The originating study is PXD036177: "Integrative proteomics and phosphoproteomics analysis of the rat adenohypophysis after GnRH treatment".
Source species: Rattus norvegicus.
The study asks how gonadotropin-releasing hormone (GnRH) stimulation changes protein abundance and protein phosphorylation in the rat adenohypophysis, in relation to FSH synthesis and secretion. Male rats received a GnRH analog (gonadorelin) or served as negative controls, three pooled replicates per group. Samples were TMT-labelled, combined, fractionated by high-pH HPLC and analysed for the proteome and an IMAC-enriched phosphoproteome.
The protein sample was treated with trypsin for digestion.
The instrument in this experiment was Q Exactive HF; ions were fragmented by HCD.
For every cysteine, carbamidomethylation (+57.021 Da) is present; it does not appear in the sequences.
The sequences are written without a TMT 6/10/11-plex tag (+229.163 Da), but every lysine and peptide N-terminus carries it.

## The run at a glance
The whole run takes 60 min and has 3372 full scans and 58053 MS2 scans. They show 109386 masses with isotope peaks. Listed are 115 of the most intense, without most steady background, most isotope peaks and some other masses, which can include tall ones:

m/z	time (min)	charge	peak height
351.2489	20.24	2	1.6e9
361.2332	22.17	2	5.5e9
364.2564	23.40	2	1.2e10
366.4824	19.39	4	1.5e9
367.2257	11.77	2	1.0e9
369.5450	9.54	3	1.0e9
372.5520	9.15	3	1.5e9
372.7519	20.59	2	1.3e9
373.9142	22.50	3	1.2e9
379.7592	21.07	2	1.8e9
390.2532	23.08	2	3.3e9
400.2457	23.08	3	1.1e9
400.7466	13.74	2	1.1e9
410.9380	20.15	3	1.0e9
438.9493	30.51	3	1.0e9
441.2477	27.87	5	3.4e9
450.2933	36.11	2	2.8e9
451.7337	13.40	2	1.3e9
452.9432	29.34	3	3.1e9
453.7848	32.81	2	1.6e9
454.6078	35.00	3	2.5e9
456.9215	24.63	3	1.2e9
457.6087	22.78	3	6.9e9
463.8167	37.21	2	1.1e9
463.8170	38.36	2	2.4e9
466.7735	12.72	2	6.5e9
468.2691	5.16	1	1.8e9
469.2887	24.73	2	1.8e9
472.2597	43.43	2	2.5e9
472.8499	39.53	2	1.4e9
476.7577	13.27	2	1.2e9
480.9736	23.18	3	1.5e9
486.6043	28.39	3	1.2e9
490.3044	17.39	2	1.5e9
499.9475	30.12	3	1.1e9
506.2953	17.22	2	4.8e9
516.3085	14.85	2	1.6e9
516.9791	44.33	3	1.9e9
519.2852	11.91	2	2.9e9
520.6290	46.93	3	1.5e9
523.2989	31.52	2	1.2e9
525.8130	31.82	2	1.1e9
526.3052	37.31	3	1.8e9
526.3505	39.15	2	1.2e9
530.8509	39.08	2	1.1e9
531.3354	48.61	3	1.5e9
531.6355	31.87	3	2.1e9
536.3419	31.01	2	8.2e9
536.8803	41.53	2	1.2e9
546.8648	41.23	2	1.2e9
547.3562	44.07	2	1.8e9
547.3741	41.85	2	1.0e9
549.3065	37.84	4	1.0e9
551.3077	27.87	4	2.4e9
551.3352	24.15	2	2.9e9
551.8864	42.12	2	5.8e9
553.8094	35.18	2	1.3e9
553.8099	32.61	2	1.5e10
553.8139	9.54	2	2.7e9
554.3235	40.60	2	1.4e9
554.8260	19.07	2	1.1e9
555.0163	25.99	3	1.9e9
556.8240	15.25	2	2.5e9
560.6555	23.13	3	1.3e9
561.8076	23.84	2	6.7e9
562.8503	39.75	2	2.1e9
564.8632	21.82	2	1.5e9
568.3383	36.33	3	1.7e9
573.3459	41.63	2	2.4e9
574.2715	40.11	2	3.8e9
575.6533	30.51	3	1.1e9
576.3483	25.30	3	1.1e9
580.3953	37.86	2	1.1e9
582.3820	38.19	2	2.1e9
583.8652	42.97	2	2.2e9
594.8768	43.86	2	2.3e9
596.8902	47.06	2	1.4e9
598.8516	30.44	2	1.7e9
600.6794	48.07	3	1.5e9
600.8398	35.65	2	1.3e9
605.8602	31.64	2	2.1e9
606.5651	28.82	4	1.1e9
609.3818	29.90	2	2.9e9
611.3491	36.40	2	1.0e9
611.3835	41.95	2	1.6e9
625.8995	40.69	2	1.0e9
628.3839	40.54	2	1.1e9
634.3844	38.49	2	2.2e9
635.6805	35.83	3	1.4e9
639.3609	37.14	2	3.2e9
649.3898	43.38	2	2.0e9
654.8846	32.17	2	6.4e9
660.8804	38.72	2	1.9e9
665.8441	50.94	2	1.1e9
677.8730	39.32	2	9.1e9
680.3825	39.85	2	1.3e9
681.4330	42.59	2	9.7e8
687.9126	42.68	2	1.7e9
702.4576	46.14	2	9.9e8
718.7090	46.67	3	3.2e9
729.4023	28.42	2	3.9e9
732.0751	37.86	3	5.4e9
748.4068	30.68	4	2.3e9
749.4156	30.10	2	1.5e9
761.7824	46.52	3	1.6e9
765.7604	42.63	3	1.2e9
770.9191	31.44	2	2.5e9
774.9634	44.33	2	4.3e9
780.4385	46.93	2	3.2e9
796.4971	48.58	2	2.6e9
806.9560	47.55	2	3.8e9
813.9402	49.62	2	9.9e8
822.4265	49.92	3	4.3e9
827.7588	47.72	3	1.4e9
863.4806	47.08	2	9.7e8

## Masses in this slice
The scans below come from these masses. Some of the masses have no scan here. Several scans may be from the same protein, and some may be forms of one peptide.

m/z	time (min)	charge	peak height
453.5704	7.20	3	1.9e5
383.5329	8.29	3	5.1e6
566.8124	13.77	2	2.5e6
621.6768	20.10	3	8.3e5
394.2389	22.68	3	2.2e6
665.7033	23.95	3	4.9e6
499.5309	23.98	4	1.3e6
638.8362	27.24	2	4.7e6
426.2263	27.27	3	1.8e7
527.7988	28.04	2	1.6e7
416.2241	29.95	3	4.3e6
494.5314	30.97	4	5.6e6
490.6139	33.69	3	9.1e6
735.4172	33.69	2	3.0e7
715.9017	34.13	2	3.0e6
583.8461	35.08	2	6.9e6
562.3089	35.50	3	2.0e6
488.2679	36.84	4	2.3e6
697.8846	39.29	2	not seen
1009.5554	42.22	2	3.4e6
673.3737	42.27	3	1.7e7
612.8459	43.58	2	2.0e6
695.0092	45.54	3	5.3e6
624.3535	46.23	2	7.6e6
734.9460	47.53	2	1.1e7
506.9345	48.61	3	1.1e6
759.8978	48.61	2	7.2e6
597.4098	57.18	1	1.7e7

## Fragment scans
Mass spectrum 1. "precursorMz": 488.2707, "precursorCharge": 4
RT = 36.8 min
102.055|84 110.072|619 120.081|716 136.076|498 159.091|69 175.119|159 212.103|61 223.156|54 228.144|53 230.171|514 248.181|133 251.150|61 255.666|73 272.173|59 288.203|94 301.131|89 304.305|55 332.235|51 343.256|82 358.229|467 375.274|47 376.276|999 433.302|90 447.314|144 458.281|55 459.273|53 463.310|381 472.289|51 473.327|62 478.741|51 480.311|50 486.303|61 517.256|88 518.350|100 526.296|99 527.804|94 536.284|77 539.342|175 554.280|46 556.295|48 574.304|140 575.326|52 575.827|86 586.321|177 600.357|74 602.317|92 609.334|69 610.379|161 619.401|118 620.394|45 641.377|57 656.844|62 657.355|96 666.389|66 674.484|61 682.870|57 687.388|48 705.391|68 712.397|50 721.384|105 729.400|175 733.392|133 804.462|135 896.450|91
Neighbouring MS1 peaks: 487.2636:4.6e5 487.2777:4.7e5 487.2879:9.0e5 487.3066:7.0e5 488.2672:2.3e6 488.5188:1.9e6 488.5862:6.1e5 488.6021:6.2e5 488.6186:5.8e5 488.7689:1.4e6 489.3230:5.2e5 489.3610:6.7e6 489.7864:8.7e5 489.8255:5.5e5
Shortlist:
- QPMFYHLGHFSK - 0.90
From: Glucosylceramidase (Gba1, B2RYC9)
Annotation: immonium H = 110.072 | immonium F = 120.081 | immonium Y = 136.076 | y(2)-H2O++ = 223.156 | whole tag = 230.171 | int(HL) = 251.150 | int(YH) = 301.131 | b(1) = 358.229 | y(1) = 376.276 | y(6)++ = 459.273 | y(2) = 463.310 | b(6)++ = 517.256 | y(7)++ = 527.804 | b(3) = 586.321 | b(8)++ = 602.317 | y(8)++ = 609.334 | y(3) = 610.379 | y(9)++ = 682.870 | b(4) = 733.392 | y(5) = 804.462 | b(5) = 896.450
Likely co-fragmented peptide: IEQELTAAK (3+), giving y(2) = 447.314 | y(3) = 518.350 | b(3) = 600.357 | y(4) = 619.401 | b(4) = 729.400

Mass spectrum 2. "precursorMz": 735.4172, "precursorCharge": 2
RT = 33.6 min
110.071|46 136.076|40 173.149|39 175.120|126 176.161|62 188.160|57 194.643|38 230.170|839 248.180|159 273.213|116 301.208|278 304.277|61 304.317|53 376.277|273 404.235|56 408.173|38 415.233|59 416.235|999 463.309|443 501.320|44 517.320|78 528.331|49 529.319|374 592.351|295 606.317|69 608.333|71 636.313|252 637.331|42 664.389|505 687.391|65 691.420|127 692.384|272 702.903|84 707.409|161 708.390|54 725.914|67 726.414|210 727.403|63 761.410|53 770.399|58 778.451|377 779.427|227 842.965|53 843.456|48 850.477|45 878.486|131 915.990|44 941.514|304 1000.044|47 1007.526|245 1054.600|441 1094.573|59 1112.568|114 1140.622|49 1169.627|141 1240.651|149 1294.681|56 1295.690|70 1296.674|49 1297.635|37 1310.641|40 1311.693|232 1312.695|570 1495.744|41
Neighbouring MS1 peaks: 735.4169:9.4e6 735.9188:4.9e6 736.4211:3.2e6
Shortlist:
- ADLYSVESK - 0.99
From: Omega-amidase NIT2 (Nit2, Q497B0)
Annotation: immonium Y = 136.076 | whole tag = 230.170 | a(1) = 273.213 | b(1) = 301.208 | y(1) = 376.277 | b(2) = 416.235 | y(2) = 463.309 | a(3) = 501.320 | b(3) = 529.319 | y(3) = 592.351 | a(4) = 664.389 | y(4) = 691.420 | b(4) = 692.384 | precursor-H2O++ = 726.414 | b(5)-H2O = 761.410 | y(5) = 778.451 | b(6) = 878.486 | y(6) = 941.514 | b(7) = 1007.526 | y(7) = 1054.600 | y(8) = 1169.627

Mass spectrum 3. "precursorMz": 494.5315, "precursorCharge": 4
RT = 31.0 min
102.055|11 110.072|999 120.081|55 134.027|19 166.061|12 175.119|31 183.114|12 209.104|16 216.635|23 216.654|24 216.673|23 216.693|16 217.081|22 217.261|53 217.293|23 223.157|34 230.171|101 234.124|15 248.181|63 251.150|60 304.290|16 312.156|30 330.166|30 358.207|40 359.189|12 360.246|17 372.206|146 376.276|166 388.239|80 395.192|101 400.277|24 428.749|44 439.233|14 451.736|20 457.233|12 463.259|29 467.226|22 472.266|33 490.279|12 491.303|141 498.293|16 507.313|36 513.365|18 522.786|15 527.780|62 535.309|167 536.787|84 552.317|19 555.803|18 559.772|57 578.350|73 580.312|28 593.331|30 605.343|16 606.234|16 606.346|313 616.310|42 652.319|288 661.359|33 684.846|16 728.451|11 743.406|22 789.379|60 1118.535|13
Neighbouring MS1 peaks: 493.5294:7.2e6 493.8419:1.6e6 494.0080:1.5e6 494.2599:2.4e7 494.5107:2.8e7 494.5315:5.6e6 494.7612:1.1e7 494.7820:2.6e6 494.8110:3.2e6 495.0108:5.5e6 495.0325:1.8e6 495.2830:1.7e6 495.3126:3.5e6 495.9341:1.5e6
Shortlist: unknown

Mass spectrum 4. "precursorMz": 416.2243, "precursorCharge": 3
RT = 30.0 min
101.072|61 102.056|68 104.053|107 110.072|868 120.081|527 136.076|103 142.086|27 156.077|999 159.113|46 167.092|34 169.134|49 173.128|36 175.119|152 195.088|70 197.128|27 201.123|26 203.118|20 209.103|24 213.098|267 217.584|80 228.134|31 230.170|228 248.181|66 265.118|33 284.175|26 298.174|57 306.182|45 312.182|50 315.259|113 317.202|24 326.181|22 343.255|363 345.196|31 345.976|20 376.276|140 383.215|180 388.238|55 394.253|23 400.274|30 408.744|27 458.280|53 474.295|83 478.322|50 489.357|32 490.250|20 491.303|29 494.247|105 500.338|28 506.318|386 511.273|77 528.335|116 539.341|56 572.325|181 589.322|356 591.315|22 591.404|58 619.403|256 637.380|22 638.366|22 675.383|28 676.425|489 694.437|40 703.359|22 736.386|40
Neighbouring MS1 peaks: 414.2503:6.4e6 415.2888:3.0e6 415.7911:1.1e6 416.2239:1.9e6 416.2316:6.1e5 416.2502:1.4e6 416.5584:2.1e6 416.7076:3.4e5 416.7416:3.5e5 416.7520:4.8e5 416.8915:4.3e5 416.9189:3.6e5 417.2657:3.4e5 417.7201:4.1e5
Shortlist:
- LMDFQAHR - 0.99
From: Rho GTPase-activating protein 17 (Arhgap17, Q99N37)
Annotation: immonium Q = 101.072 | immonium M = 104.053 | immonium H = 110.072 | immonium F = 120.081 | y(1) = 175.119 | whole tag = 230.170 | a(1) = 315.259 | b(1) = 343.255 | y(3) = 383.215 | b(2) = 474.295 | y(4)-NH3 = 494.247 | y(4) = 511.273 | b(3) = 589.322 | b(4) = 736.386

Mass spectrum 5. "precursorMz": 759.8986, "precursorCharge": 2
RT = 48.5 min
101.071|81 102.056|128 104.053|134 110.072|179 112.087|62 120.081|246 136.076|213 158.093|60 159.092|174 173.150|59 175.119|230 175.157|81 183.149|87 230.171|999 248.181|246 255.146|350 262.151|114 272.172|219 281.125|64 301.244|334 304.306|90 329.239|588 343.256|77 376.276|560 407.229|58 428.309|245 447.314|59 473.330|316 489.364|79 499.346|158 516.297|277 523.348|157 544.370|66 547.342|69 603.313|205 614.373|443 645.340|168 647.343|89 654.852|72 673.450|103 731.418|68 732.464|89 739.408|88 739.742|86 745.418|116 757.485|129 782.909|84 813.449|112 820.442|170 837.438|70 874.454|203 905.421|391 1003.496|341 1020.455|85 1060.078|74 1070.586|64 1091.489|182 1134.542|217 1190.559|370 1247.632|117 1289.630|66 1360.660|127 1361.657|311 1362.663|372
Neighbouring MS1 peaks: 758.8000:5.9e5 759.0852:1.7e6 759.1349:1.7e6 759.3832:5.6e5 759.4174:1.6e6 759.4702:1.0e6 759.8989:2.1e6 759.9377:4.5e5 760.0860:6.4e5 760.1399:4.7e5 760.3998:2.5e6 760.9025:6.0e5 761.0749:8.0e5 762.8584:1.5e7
Shortlist:
- VVADMEEMLPR - 0.99
From: Carboxypeptidase Q (Cpq, Q6IRK9)
Annotation: immonium E = 102.056 | immonium M = 104.053 | immonium R-NH3 = 112.087 | y(1)-NH3 = 158.093 | y(1) = 175.119 | whole tag = 230.171 | y(2)-NH3 = 255.146 | y(2) = 272.172 | a(1) = 301.244 | b(1) = 329.239 | b(2) = 428.309 | b(3) = 499.346 | y(4) = 516.297 | b(4) = 614.373 | y(5) = 645.340 | b(5) = 745.418 | b(6) = 874.454 | y(7) = 905.421 | b(7) = 1003.496 | y(8) = 1020.455 | y(9) = 1091.489 | b(8) = 1134.542 | y(10) = 1190.559 | b(9) = 1247.632

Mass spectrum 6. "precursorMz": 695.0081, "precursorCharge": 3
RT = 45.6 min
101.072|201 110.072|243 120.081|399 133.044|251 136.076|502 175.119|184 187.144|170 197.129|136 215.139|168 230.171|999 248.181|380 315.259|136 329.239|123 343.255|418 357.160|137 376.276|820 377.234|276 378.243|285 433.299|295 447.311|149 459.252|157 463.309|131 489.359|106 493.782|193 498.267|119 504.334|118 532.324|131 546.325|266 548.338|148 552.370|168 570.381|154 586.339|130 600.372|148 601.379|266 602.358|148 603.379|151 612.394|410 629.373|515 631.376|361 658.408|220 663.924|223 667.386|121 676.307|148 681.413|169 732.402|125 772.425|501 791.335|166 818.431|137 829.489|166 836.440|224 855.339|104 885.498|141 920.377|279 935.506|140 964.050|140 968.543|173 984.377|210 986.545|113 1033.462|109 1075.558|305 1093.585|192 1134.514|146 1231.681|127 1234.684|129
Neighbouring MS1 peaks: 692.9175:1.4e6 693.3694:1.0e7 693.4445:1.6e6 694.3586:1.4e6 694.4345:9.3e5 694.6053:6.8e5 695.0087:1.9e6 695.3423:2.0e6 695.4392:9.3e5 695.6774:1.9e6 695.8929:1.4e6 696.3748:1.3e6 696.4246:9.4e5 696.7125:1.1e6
Shortlist:
- IPTACITIEDAEM(+15.99)MSR - 0.50
- IPTACITIEDAEMM(+15.99)SR - 0.50
From: Carboxypeptidase Q (Cpq, Q6IRK9)
Annotation (first sequence): immonium C(cam) = 133.044 | y(1) = 175.119 | whole tag = 230.171 | a(1) = 315.259 | b(1) = 343.255 | b(4) = 612.394 | y(6)-CH4SO = 676.307 | b(5) = 772.425 | y(7)-CH4SO = 791.335 | y(7) = 855.339 | b(6) = 885.498 | y(8)-CH4SO = 920.377 | b(7)-H2O = 968.543 | y(8) = 984.377 | b(7) = 986.545 | y(9)-CH4SO = 1033.462 | y(10)-CH4SO = 1134.514

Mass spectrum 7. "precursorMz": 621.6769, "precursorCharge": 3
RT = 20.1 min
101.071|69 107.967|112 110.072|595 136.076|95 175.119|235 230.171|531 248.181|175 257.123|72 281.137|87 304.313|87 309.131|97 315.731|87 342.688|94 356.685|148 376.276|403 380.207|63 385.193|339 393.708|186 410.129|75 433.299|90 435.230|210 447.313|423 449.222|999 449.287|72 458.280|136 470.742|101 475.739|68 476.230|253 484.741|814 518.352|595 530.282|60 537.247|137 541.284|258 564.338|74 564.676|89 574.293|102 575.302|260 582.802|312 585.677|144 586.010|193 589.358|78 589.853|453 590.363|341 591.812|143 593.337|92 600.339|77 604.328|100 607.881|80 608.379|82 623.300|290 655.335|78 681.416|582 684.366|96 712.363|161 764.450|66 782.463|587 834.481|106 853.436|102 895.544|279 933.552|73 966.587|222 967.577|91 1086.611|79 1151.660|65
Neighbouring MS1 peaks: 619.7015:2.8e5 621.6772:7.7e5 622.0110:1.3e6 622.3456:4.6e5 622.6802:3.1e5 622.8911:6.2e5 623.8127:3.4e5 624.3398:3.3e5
Shortlist:
- SSGNHGQALTYAAK - 0.99
From: Serine racemase (Srr, Q76EQ0)
Annotation: immonium Q = 101.071 | immonium H = 110.072 | immonium Y = 136.076 | whole tag = 230.171 | int(GQA) = 257.123 | int(GNH) = 309.131 | b(5)++ = 356.685 | y(1) = 376.276 | b(6)++ = 385.193 | y(2) = 447.313 | b(7)++ = 449.222 | b(8)-H2O++ = 475.739 | b(8)-NH3++ = 476.230 | b(8)++ = 484.741 | y(3) = 518.352 | b(9)++ = 541.284 | b(4) = 575.302 | b(10)-H2O++ = 582.802 | b(10)++ = 591.812 | y(4) = 681.416 | a(5) = 684.366 | b(5) = 712.363 | y(5)-H2O = 764.450 | y(5) = 782.463 | y(6) = 895.544 | y(7) = 966.587 | y(9) = 1151.660

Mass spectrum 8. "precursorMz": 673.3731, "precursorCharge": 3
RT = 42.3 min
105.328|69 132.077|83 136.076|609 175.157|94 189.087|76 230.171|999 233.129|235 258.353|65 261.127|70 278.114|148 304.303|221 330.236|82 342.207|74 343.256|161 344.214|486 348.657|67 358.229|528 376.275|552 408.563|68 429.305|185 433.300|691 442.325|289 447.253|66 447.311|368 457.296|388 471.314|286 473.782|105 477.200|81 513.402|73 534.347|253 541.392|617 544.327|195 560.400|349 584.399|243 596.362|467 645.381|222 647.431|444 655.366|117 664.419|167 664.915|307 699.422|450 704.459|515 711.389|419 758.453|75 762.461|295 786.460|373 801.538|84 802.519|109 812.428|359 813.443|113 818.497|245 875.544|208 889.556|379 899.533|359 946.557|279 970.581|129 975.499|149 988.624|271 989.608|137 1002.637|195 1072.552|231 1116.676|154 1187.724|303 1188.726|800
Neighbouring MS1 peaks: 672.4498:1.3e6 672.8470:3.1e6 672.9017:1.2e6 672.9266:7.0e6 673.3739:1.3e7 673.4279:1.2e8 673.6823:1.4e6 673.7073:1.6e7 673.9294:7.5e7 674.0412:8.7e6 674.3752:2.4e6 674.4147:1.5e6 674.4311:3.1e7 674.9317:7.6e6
Shortlist:
- IVVYNQPYTDYGK - 0.99
From: Carboxypeptidase Q (Cpq, Q6IRK9)
Annotation: immonium Y = 136.076 | whole tag = 230.171 | b(1) = 343.256 | y(1) = 376.275 | y(2) = 433.300 | b(2) = 442.325 | int(PYTD) = 477.200 | a(3) = 513.402 | b(3) = 541.392 | y(3) = 596.362 | b(4) = 704.459 | y(4) = 711.389 | y(5) = 812.428 | b(5) = 818.497 | b(6) = 946.557 | y(6) = 975.499 | y(7) = 1072.552
Likely co-fragmented peptide: QLIDITGK (2+), giving b(2) = 471.314 | y(3) = 534.347 | b(3) = 584.399 | y(4) = 647.431 | b(4) = 699.422 | y(5) = 762.461 | y(6) = 875.544 | b(7) = 970.581 | y(7) = 988.624

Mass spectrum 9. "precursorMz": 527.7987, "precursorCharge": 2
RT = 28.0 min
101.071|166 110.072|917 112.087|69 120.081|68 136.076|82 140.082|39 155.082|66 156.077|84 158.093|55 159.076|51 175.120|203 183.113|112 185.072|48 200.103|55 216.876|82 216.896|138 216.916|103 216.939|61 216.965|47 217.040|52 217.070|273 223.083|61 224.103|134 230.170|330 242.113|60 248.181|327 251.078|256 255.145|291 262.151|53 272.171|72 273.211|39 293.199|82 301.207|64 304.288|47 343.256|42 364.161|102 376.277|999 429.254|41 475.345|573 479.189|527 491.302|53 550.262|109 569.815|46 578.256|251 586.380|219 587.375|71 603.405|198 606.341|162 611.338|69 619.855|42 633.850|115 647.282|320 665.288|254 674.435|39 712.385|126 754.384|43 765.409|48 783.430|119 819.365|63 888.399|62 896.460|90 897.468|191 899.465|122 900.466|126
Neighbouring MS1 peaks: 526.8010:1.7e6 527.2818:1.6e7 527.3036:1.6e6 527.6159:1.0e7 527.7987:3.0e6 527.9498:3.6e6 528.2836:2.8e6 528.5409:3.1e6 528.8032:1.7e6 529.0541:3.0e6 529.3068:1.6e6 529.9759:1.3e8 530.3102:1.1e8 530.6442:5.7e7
Shortlist:
- AYFTAPR - 0.90
From: General transcription factor 3C polypeptide 2 (Gtf3c2, A0A8I6A405)
Annotation: immonium R-NH3 = 112.087 | immonium F = 120.081 | immonium Y = 136.076 | y(1)-NH3 = 158.093 | y(1) = 175.120 | whole tag = 230.170 | y(2)-NH3 = 255.145 | y(2) = 272.171 | a(1) = 273.211 | b(1) = 301.207 | b(3) = 611.338 | b(4) = 712.385 | y(6) = 754.384 | b(5)-H2O = 765.409 | b(5) = 783.430

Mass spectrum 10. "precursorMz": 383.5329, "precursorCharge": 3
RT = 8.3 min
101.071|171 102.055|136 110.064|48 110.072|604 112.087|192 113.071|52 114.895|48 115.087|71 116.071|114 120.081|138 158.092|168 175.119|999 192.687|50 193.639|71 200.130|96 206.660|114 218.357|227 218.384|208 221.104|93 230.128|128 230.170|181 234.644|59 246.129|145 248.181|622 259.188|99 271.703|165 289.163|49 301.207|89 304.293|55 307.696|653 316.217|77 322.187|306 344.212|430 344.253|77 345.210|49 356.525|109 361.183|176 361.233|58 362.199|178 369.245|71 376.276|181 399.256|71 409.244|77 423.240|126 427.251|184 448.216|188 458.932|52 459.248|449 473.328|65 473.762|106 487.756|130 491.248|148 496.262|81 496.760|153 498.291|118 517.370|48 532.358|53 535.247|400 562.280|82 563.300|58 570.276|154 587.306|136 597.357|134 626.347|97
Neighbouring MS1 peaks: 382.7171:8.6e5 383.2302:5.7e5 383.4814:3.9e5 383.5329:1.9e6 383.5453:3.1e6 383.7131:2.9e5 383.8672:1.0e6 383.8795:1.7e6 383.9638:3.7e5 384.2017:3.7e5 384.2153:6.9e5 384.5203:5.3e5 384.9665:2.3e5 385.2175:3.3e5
Shortlist:
- NM(+15.99)AQHFR - 0.99
From: 1-phosphatidylinositol 4,5-bisphosphate phosphodiesterase gamma-1 (Plcg1, P10686)
Annotation: immonium Q = 101.071 | immonium H = 110.072 | immonium R-NH3 = 112.087 | immonium F = 120.081 | y(1)-NH3 = 158.092 | y(1) = 175.119 | y(3)++ = 230.128 | whole tag = 230.170 | a(1) = 316.217 | y(2) = 322.187 | b(1) = 344.212 | precursor-CH4SO+++ = 362.199 | b(2)-CH4SO = 427.251 | y(3) = 459.248 | b(2) = 491.248 | b(3)-CH4SO = 498.291 | b(3) = 562.280 | y(4)-NH3 = 570.276 | y(4) = 587.306 | b(4)-CH4SO = 626.347

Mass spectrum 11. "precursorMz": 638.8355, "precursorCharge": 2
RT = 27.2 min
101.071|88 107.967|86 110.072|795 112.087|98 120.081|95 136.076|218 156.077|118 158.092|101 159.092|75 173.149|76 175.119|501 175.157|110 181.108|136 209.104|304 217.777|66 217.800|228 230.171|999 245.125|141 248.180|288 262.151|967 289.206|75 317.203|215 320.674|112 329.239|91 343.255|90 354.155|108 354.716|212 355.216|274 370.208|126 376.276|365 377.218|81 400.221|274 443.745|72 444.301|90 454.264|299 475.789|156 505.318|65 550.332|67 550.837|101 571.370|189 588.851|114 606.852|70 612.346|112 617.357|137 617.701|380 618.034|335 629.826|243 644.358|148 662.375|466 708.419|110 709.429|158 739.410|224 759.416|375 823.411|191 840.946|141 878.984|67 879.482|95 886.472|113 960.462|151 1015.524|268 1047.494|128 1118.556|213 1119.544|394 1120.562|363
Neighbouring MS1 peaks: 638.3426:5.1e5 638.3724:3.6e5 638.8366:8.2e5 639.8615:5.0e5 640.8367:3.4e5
Shortlist:
- SHWVFESR - 0.99
From: Golgi apparatus membrane protein TVP23 homolog (Tvp23b, A6HFC9)
Annotation: immonium H = 110.072 | immonium R-NH3 = 112.087 | immonium F = 120.081 | y(1)-NH3 = 158.092 | immonium W = 159.092 | y(1) = 175.119 | whole tag = 230.171 | y(2)-NH3 = 245.125 | y(2) = 262.151 | a(1) = 289.206 | b(1) = 317.203 | b(4)++ = 370.208 | b(5)++ = 443.745 | b(2) = 454.264 | a(3) = 612.346 | precursor-H2O++ = 629.826 | b(4) = 739.410 | y(6) = 823.411 | b(5) = 886.472 | y(7) = 960.462 | b(6) = 1015.524

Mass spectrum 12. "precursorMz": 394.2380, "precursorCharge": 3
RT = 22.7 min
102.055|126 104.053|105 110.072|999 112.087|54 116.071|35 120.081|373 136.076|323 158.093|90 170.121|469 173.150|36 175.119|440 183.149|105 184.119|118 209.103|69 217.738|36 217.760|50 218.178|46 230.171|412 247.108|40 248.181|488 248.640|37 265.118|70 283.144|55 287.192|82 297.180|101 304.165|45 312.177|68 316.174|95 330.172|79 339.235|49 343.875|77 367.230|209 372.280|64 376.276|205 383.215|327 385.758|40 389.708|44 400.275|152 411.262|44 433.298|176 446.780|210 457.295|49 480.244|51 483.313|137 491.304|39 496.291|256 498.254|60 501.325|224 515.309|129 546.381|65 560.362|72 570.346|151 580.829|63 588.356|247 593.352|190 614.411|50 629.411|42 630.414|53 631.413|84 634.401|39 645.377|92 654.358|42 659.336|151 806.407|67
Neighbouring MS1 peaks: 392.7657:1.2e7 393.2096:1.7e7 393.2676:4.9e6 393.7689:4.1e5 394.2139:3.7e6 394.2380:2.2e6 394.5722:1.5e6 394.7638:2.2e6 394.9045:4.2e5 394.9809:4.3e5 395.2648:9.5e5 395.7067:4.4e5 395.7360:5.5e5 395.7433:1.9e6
Shortlist:
- GLTSPLAHR - 0.99
From: General transcription factor 3C polypeptide 2 (Gtf3c2, A0A8I6A405)
Annotation: immonium H = 110.072 | immonium R-NH3 = 112.087 | y(1)-NH3 = 158.093 | y(1) = 175.119 | whole tag = 230.171 | b(1) = 287.192 | y(5)++ = 297.180 | y(2) = 312.177 | a(2) = 372.280 | y(3) = 383.215 | b(2) = 400.275 | b(3)-H2O = 483.313 | b(3) = 501.325 | a(4) = 560.362 | b(4)-H2O = 570.346 | b(4) = 588.356 | y(5) = 593.352

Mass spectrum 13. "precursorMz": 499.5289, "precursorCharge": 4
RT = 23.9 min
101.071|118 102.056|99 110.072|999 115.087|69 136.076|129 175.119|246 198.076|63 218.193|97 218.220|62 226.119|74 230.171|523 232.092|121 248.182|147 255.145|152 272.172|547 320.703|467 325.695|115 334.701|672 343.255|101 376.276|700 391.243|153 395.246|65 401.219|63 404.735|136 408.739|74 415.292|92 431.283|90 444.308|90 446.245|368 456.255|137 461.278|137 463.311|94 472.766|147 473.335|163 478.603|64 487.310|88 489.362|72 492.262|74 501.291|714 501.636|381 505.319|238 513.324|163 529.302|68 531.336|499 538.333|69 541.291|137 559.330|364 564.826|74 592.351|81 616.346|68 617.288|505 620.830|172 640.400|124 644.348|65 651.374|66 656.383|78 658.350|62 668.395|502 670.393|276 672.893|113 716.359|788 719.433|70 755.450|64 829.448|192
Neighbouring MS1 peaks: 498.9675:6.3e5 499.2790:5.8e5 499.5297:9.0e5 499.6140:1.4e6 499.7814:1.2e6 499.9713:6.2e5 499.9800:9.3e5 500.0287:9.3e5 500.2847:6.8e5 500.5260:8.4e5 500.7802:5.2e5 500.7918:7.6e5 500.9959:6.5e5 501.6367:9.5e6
Shortlist:
- LSEPVPQTNAHESK - 0.99
From: 1-phosphatidylinositol 4,5-bisphosphate phosphodiesterase gamma-1 (Plcg1, P10686)
Annotation: immonium Q = 101.071 | immonium E = 102.056 | immonium H = 110.072 | whole tag = 230.171 | b(1) = 343.255 | y(1) = 376.276 | y(2) = 463.311 | a(3) = 531.336 | b(3) = 559.330 | y(3) = 592.351 | y(9)++ = 620.830 | b(4) = 656.383 | b(5) = 755.450
Likely co-fragmented peptide: ITSHIVSEEPR (3+), giving y(1) = 175.119 | y(2) = 272.172 | y(5) = 617.288 | b(4) = 668.395 | y(6) = 716.359 | y(7) = 829.448

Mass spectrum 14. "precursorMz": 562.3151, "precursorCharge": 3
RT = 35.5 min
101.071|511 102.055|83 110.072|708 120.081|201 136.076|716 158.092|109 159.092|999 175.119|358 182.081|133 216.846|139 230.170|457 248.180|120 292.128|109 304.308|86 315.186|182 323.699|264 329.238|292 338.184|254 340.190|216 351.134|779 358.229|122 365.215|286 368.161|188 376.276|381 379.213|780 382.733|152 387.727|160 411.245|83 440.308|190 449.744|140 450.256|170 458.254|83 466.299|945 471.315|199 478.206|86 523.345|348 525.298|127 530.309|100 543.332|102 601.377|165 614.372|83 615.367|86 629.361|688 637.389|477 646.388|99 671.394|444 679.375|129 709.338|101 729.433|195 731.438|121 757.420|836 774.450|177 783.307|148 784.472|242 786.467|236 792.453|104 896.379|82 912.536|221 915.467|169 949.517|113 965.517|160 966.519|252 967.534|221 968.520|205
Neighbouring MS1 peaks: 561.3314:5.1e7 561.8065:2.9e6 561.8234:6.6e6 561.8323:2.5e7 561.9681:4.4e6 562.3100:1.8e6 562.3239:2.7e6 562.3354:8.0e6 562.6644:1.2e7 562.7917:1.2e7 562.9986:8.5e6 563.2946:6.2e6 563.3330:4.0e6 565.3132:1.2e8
Shortlist: no peptide assigned
A peptide near this m/z would explain some peaks: DVVAGIQHNFK (3+), giving y(1) = 376.276 | y(2) = 523.345 | b(3) = 543.332 | b(4) = 614.372 | y(3) = 637.389 | b(5) = 671.394 | y(4) = 774.450 | b(6) = 784.472 | b(7) = 912.536

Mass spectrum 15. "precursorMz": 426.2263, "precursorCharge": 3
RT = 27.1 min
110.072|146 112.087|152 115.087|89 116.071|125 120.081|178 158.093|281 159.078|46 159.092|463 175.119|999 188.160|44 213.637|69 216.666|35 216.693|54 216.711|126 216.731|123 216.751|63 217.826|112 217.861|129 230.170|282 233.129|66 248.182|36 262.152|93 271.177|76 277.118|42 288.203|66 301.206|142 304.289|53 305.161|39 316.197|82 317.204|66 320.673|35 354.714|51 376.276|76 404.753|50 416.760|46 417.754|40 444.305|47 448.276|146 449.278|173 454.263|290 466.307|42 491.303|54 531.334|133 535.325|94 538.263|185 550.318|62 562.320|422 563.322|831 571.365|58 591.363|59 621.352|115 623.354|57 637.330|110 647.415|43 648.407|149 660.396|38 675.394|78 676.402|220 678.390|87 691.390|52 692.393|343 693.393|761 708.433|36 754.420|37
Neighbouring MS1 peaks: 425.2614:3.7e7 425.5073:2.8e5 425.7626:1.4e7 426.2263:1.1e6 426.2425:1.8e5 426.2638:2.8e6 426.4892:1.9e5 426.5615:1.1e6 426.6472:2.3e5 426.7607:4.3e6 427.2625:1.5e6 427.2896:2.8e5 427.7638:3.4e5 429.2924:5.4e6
Same neutral mass as scan 11, in a different charge state and at about the same time. Shared peaks include scan 11's b(1), b(2), y(1) and y(2).
Shortlist:
- SHWVFESR - 0.95
From: Golgi apparatus membrane protein TVP23 homolog (Tvp23b, A6HFC9)
Annotation: immonium H = 110.072 | immonium R-NH3 = 112.087 | immonium F = 120.081 | y(1)-NH3 = 158.093 | immonium W = 159.092 | y(1) = 175.119 | whole tag = 230.170 | y(2) = 262.152 | b(1) = 317.204 | b(3)++ = 320.673 | b(2) = 454.263 | y(4) = 538.263 | y(5) = 637.330

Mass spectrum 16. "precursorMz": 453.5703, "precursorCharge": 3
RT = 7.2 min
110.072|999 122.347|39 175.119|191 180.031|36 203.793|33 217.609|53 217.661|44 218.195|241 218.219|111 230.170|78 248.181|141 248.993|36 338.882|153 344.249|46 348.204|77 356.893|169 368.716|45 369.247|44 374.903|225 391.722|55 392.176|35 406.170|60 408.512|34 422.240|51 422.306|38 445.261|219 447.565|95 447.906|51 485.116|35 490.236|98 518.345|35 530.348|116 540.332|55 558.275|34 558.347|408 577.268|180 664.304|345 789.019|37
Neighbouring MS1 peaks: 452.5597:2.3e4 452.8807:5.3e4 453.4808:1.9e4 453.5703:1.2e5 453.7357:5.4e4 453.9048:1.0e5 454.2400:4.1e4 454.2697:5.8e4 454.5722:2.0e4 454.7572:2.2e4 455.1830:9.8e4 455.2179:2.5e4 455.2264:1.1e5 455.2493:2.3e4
Shortlist:
- GASLHSSGGSGGR - 0.98
From: Transmembrane and coiled-coil domain family 2 (Tmcc2, D3ZE26)
Annotation: immonium H = 110.072 | y(1) = 175.119 | whole tag = 230.170 | b(5)++ = 348.204 | b(6)++ = 391.722 | y(9)-H2O++ = 392.176 | b(3) = 445.261 | precursor-H2O+++ = 447.565 | y(6) = 490.236 | a(4) = 530.348 | b(4)-H2O = 540.332 | b(4) = 558.347 | y(7) = 577.268 | y(8) = 664.304

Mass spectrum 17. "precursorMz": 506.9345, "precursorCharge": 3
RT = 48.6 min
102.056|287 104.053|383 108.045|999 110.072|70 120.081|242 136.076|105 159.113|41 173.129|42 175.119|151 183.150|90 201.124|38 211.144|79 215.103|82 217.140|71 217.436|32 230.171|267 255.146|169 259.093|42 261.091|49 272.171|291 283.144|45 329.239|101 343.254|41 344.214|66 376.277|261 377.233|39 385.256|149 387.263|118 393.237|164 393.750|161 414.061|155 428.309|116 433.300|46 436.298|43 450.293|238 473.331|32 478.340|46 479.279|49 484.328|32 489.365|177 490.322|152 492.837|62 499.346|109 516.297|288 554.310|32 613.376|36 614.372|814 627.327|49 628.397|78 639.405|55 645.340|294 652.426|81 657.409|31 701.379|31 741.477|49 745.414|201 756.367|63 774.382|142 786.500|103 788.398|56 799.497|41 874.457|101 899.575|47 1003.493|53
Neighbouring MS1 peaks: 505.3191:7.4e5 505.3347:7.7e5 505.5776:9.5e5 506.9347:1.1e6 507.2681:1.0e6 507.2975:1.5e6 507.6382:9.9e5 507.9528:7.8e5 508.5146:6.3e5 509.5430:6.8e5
The same neutral mass as scan 5, at another charge and at about the same time. Recurring here: that scan's b(4), b(5), b(6), b(7), y(1), y(2), y(4) and y(5).
Shortlist:
- VVADMEEMLPR - 0.99
From: Carboxypeptidase Q (Cpq, Q6IRK9)
Annotation: immonium E = 102.056 | immonium M = 104.053 | y(1) = 175.119 | int(LP-CO) = 183.150 | int(LP) = 211.144 | whole tag = 230.171 | y(2)-NH3 = 255.146 | int(EE) = 259.093 | int(ME) = 261.091 | y(2) = 272.171 | b(1) = 329.239 | y(3) = 385.256 | b(2) = 428.309 | b(3) = 499.346 | y(4) = 516.297 | b(4) = 614.372 | y(5)-H2O = 627.327 | y(5) = 645.340 | b(5) = 745.414 | y(6)-H2O = 756.367 | y(6) = 774.382 | b(6) = 874.457 | b(7) = 1003.493

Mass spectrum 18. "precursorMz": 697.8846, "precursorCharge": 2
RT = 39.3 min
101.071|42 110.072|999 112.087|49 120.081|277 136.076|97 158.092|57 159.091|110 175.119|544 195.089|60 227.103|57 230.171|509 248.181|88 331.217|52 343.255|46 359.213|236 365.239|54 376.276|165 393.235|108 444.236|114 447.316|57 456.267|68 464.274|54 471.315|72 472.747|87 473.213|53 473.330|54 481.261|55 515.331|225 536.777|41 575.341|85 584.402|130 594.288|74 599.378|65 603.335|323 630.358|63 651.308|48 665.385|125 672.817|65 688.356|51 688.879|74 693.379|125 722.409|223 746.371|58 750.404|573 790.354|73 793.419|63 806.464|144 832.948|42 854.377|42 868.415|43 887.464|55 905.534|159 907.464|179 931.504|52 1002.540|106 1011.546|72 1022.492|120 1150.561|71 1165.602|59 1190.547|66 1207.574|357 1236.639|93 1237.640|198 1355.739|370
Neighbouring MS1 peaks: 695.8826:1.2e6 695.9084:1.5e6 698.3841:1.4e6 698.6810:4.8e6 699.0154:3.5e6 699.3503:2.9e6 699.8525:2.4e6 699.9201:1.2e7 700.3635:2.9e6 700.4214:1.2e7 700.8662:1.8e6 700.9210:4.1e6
Shortlist:
- YATQLVWER - 0.99
From: Serine racemase (Srr, Q76EQ0)
Annotation: immonium Q = 101.071 | immonium R-NH3 = 112.087 | immonium Y = 136.076 | y(1)-NH3 = 158.092 | immonium W = 159.091 | y(1) = 175.119 | whole tag = 230.171 | a(1) = 365.239 | b(1) = 393.235 | b(2) = 464.274 | y(3)-NH3 = 473.213 | a(4) = 665.385 | precursor-H2O++ = 688.879 | b(4) = 693.379 | b(5) = 806.464 | b(6) = 905.534 | y(7) = 931.504 | y(8) = 1002.540
Likely co-fragmented peptide: EPFFHGQDNYDQLVR (3+), giving b(2) = 456.267 | y(4) = 515.331 | b(3) = 603.335 | y(5) = 630.358 | b(4) = 750.404 | y(6) = 793.419 | b(5) = 887.464 | y(7) = 907.464 | y(8) = 1022.492 | y(10) = 1207.574

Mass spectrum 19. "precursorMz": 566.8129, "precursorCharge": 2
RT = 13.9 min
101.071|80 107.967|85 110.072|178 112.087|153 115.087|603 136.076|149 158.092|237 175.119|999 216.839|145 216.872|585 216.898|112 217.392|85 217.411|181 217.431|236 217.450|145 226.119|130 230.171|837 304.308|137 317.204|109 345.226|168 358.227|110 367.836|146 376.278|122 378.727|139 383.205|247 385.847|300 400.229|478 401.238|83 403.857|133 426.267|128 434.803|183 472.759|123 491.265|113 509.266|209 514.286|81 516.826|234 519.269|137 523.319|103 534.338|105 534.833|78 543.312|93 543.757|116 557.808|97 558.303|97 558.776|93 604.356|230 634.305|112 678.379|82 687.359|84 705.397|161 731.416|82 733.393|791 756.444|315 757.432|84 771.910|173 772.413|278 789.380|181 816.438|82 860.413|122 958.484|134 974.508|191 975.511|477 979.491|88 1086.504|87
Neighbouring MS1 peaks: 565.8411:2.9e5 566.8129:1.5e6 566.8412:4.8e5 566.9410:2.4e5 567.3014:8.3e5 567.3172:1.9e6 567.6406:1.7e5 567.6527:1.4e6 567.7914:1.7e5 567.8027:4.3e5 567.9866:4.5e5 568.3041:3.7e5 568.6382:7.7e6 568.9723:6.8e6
Shortlist:
- SSSLEPQR - 0.90
From: Transmembrane and coiled-coil domain family 2 (Tmcc2, D3ZE26)
Annotation: immonium Q = 101.071 | immonium R-NH3 = 112.087 | y(1)-NH3 = 158.092 | y(1) = 175.119 | whole tag = 230.171 | b(1) = 317.204 | y(3)-NH3 = 383.205 | y(3) = 400.229 | b(3) = 491.265 | precursor-H2O++ = 557.808 | precursor-NH3++ = 558.303 | b(4) = 604.356 | a(5) = 705.397 | b(5) = 733.393

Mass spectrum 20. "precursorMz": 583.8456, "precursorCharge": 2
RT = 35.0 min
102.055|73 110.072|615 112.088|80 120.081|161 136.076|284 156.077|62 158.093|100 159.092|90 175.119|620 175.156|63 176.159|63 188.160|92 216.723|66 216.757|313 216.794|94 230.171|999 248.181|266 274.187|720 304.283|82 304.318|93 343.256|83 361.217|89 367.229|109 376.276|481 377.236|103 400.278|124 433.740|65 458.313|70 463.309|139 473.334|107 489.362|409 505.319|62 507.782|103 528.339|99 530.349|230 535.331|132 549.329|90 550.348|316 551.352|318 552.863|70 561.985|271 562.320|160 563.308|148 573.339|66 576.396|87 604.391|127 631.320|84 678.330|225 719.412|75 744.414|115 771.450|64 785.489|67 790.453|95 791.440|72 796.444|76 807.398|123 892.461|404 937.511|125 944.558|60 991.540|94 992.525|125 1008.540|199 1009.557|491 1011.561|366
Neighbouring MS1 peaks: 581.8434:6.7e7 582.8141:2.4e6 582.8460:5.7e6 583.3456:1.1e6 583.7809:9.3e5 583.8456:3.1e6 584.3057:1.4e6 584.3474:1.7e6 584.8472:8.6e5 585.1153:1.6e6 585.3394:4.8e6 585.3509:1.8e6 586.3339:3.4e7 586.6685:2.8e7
Shortlist: unassigned

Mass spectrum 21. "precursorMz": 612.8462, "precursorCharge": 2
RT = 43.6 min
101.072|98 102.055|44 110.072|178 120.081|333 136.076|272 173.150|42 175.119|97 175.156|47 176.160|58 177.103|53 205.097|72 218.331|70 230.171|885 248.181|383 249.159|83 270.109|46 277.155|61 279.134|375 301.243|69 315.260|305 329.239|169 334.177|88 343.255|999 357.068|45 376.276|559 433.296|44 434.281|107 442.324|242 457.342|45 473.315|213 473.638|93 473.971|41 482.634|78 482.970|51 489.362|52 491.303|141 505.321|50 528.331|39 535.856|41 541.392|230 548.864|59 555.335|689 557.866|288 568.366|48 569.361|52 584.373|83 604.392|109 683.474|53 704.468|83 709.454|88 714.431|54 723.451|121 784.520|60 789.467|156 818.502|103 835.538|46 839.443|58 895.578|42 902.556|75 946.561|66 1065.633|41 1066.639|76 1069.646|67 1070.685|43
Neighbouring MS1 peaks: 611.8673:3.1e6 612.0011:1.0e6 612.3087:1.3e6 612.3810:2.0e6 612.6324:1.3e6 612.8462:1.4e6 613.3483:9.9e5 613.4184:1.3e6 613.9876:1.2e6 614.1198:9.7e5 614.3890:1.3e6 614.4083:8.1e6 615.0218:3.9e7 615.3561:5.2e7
Against scan 8, this peptide measures about 793.42 Da lighter. The peaks in common include scan 8's b(1), b(2), b(3), b(5) and b(6). Moved by the same mass: scan 8's y(7) to 279.134 (y(2) here).
Shortlist:
- IVVYNQPY - 0.98
From: Carboxypeptidase Q (Cpq, Q6IRK9)
Annotation: immonium Q = 101.072 | immonium Y = 136.076 | whole tag = 230.171 | y(2) = 279.134 | a(1) = 315.260 | b(1) = 343.255 | b(2) = 442.324 | b(3) = 541.392 | b(5) = 818.502 | b(6) = 946.561

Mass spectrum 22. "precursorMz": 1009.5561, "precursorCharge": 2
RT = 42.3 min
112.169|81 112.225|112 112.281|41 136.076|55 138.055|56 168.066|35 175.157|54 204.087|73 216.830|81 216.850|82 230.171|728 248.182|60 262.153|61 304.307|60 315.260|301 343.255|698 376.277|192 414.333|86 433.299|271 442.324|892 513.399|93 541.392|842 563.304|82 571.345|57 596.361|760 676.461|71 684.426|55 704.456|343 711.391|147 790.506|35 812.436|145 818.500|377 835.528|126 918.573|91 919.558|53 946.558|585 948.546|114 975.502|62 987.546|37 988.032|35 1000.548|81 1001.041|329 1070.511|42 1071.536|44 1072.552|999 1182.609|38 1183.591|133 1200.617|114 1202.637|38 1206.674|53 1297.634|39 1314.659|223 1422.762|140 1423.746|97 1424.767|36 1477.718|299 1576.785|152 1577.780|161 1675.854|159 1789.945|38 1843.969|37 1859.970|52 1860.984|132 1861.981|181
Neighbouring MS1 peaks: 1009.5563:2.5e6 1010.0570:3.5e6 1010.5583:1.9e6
The same neutral mass as scan 8, at another charge and at about the same time. Recurring here: scan 8's b(6), y(1), y(2), y(3), y(4), y(5), y(6) and y(7).
Shortlist:
- IVVYNQPYTDYGK - 0.99
From: Carboxypeptidase Q (Cpq, Q6IRK9)
Annotation: immonium Y = 136.076 | whole tag = 230.171 | a(1) = 315.260 | b(1) = 343.255 | y(1) = 376.277 | a(2) = 414.333 | y(2) = 433.299 | b(2) = 442.324 | a(3) = 513.399 | b(3) = 541.392 | y(3) = 596.361 | a(4) = 676.461 | b(4) = 704.456 | y(4) = 711.391 | a(5) = 790.506 | y(5) = 812.436 | b(5) = 818.500 | b(6) = 946.558 | y(6) = 975.502 | precursor-H2O++ = 1000.548 | precursor-NH3++ = 1001.041 | y(7) = 1072.552 | y(8)-H2O = 1182.609 | y(8)-NH3 = 1183.591 | y(8) = 1200.617 | b(8) = 1206.674 | y(9)-NH3 = 1297.634 | y(9) = 1314.659 | b(10) = 1422.762 | y(10) = 1477.718 | y(11) = 1576.785 | y(11) isotope = 1577.780 | y(12) = 1675.854

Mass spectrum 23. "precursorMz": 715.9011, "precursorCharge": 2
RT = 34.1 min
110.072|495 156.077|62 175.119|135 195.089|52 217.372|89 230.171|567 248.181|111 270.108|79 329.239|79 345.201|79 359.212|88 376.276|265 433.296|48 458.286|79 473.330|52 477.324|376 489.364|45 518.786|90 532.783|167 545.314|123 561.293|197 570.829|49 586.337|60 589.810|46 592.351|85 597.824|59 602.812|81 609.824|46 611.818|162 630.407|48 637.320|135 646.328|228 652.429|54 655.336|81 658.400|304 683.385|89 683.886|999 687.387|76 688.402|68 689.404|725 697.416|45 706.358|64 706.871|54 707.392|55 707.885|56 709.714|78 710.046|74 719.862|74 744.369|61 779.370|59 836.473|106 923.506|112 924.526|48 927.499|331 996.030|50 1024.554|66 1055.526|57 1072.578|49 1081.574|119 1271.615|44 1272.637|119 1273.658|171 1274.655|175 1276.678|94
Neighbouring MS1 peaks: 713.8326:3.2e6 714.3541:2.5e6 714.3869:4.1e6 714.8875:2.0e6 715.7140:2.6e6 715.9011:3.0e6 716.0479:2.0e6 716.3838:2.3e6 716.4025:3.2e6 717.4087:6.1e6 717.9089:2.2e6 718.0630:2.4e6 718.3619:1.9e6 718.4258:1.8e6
Shortlist:
- EYQEYLK - 0.90
From: RNA guanine-7 methyltransferase activating subunit (Ramac, D4AD33)
Annotation: whole tag = 230.171 | b(1) = 359.212 | y(1) = 376.276 | y(2) = 489.364 | y(3) = 652.429 | precursor-NH3++ = 707.392 | b(4) = 779.370 | b(6) = 1055.526 | y(6) = 1072.578

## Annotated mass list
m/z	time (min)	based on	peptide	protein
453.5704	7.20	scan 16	GASLHSSGGSGGR	Tmcc2
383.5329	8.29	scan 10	NM(+15.99)AQHFR	Plcg1
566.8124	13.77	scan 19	SSSLEPQR	Tmcc2
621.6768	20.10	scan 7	SSGNHGQALTYAAK	Srr
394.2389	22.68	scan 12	GLTSPLAHR	Gtf3c2
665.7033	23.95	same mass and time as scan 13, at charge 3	LSEPVPQTNAHESK	Plcg1
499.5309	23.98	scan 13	LSEPVPQTNAHESK	Plcg1
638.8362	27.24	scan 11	SHWVFESR	Tvp23b
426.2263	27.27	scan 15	SHWVFESR	Tvp23b
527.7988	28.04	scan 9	AYFTAPR	Gtf3c2
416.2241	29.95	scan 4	LMDFQAHR	Arhgap17
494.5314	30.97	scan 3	unassigned	-
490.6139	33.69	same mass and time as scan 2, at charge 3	ADLYSVESK	Nit2
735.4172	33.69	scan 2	ADLYSVESK	Nit2
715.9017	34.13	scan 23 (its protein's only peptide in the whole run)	EYQEYLK	Ramac (rests on one peptide)
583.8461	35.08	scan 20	unassigned	-
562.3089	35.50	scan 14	unassigned	-
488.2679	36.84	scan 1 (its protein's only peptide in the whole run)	QPMFYHLGHFSK	Gba1 (rests on one peptide)
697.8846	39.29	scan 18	YATQLVWER	Srr
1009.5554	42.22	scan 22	IVVYNQPYTDYGK	Cpq
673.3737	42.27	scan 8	IVVYNQPYTDYGK	Cpq
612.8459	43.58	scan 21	IVVYNQPY	Cpq
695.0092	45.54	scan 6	IPTACITIEDAEM(+15.99)MSR (site uncertain)	Cpq
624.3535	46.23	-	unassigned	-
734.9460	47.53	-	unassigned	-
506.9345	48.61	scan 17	VVADMEEMLPR	Cpq
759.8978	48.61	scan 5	VVADMEEMLPR	Cpq
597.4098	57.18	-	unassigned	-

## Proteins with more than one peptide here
- Scans 5, 6, 8, 17, 21 and 22: 4 peptides of Carboxypeptidase Q (Cpq, Q6IRK9). These scans cover residues 170-182, 229-244 and 461-471 of its 472 residues.
- Scans 7 and 18: 2 peptides of Serine racemase (Srr, Q76EQ0). These scans cover residues 83-96 and 269-277 of its 333 residues.
- Scans 9 and 12: 2 peptides of General transcription factor 3C polypeptide 2 (Gtf3c2, A0A8I6A405). These scans cover residues 741-747 and 911-919 of its 954 residues.
- Scans 10 and 13: 2 peptides of 1-phosphatidylinositol 4,5-bisphosphate phosphodiesterase gamma-1 (Plcg1, P10686). These scans cover residues 424-430 and 653-666 of its 1290 residues.
- Scans 16 and 19: 2 peptides of Transmembrane and coiled-coil domain family 2 (Tmcc2, D3ZE26). These scans cover residues 164-176 and 180-187 of its 706 residues.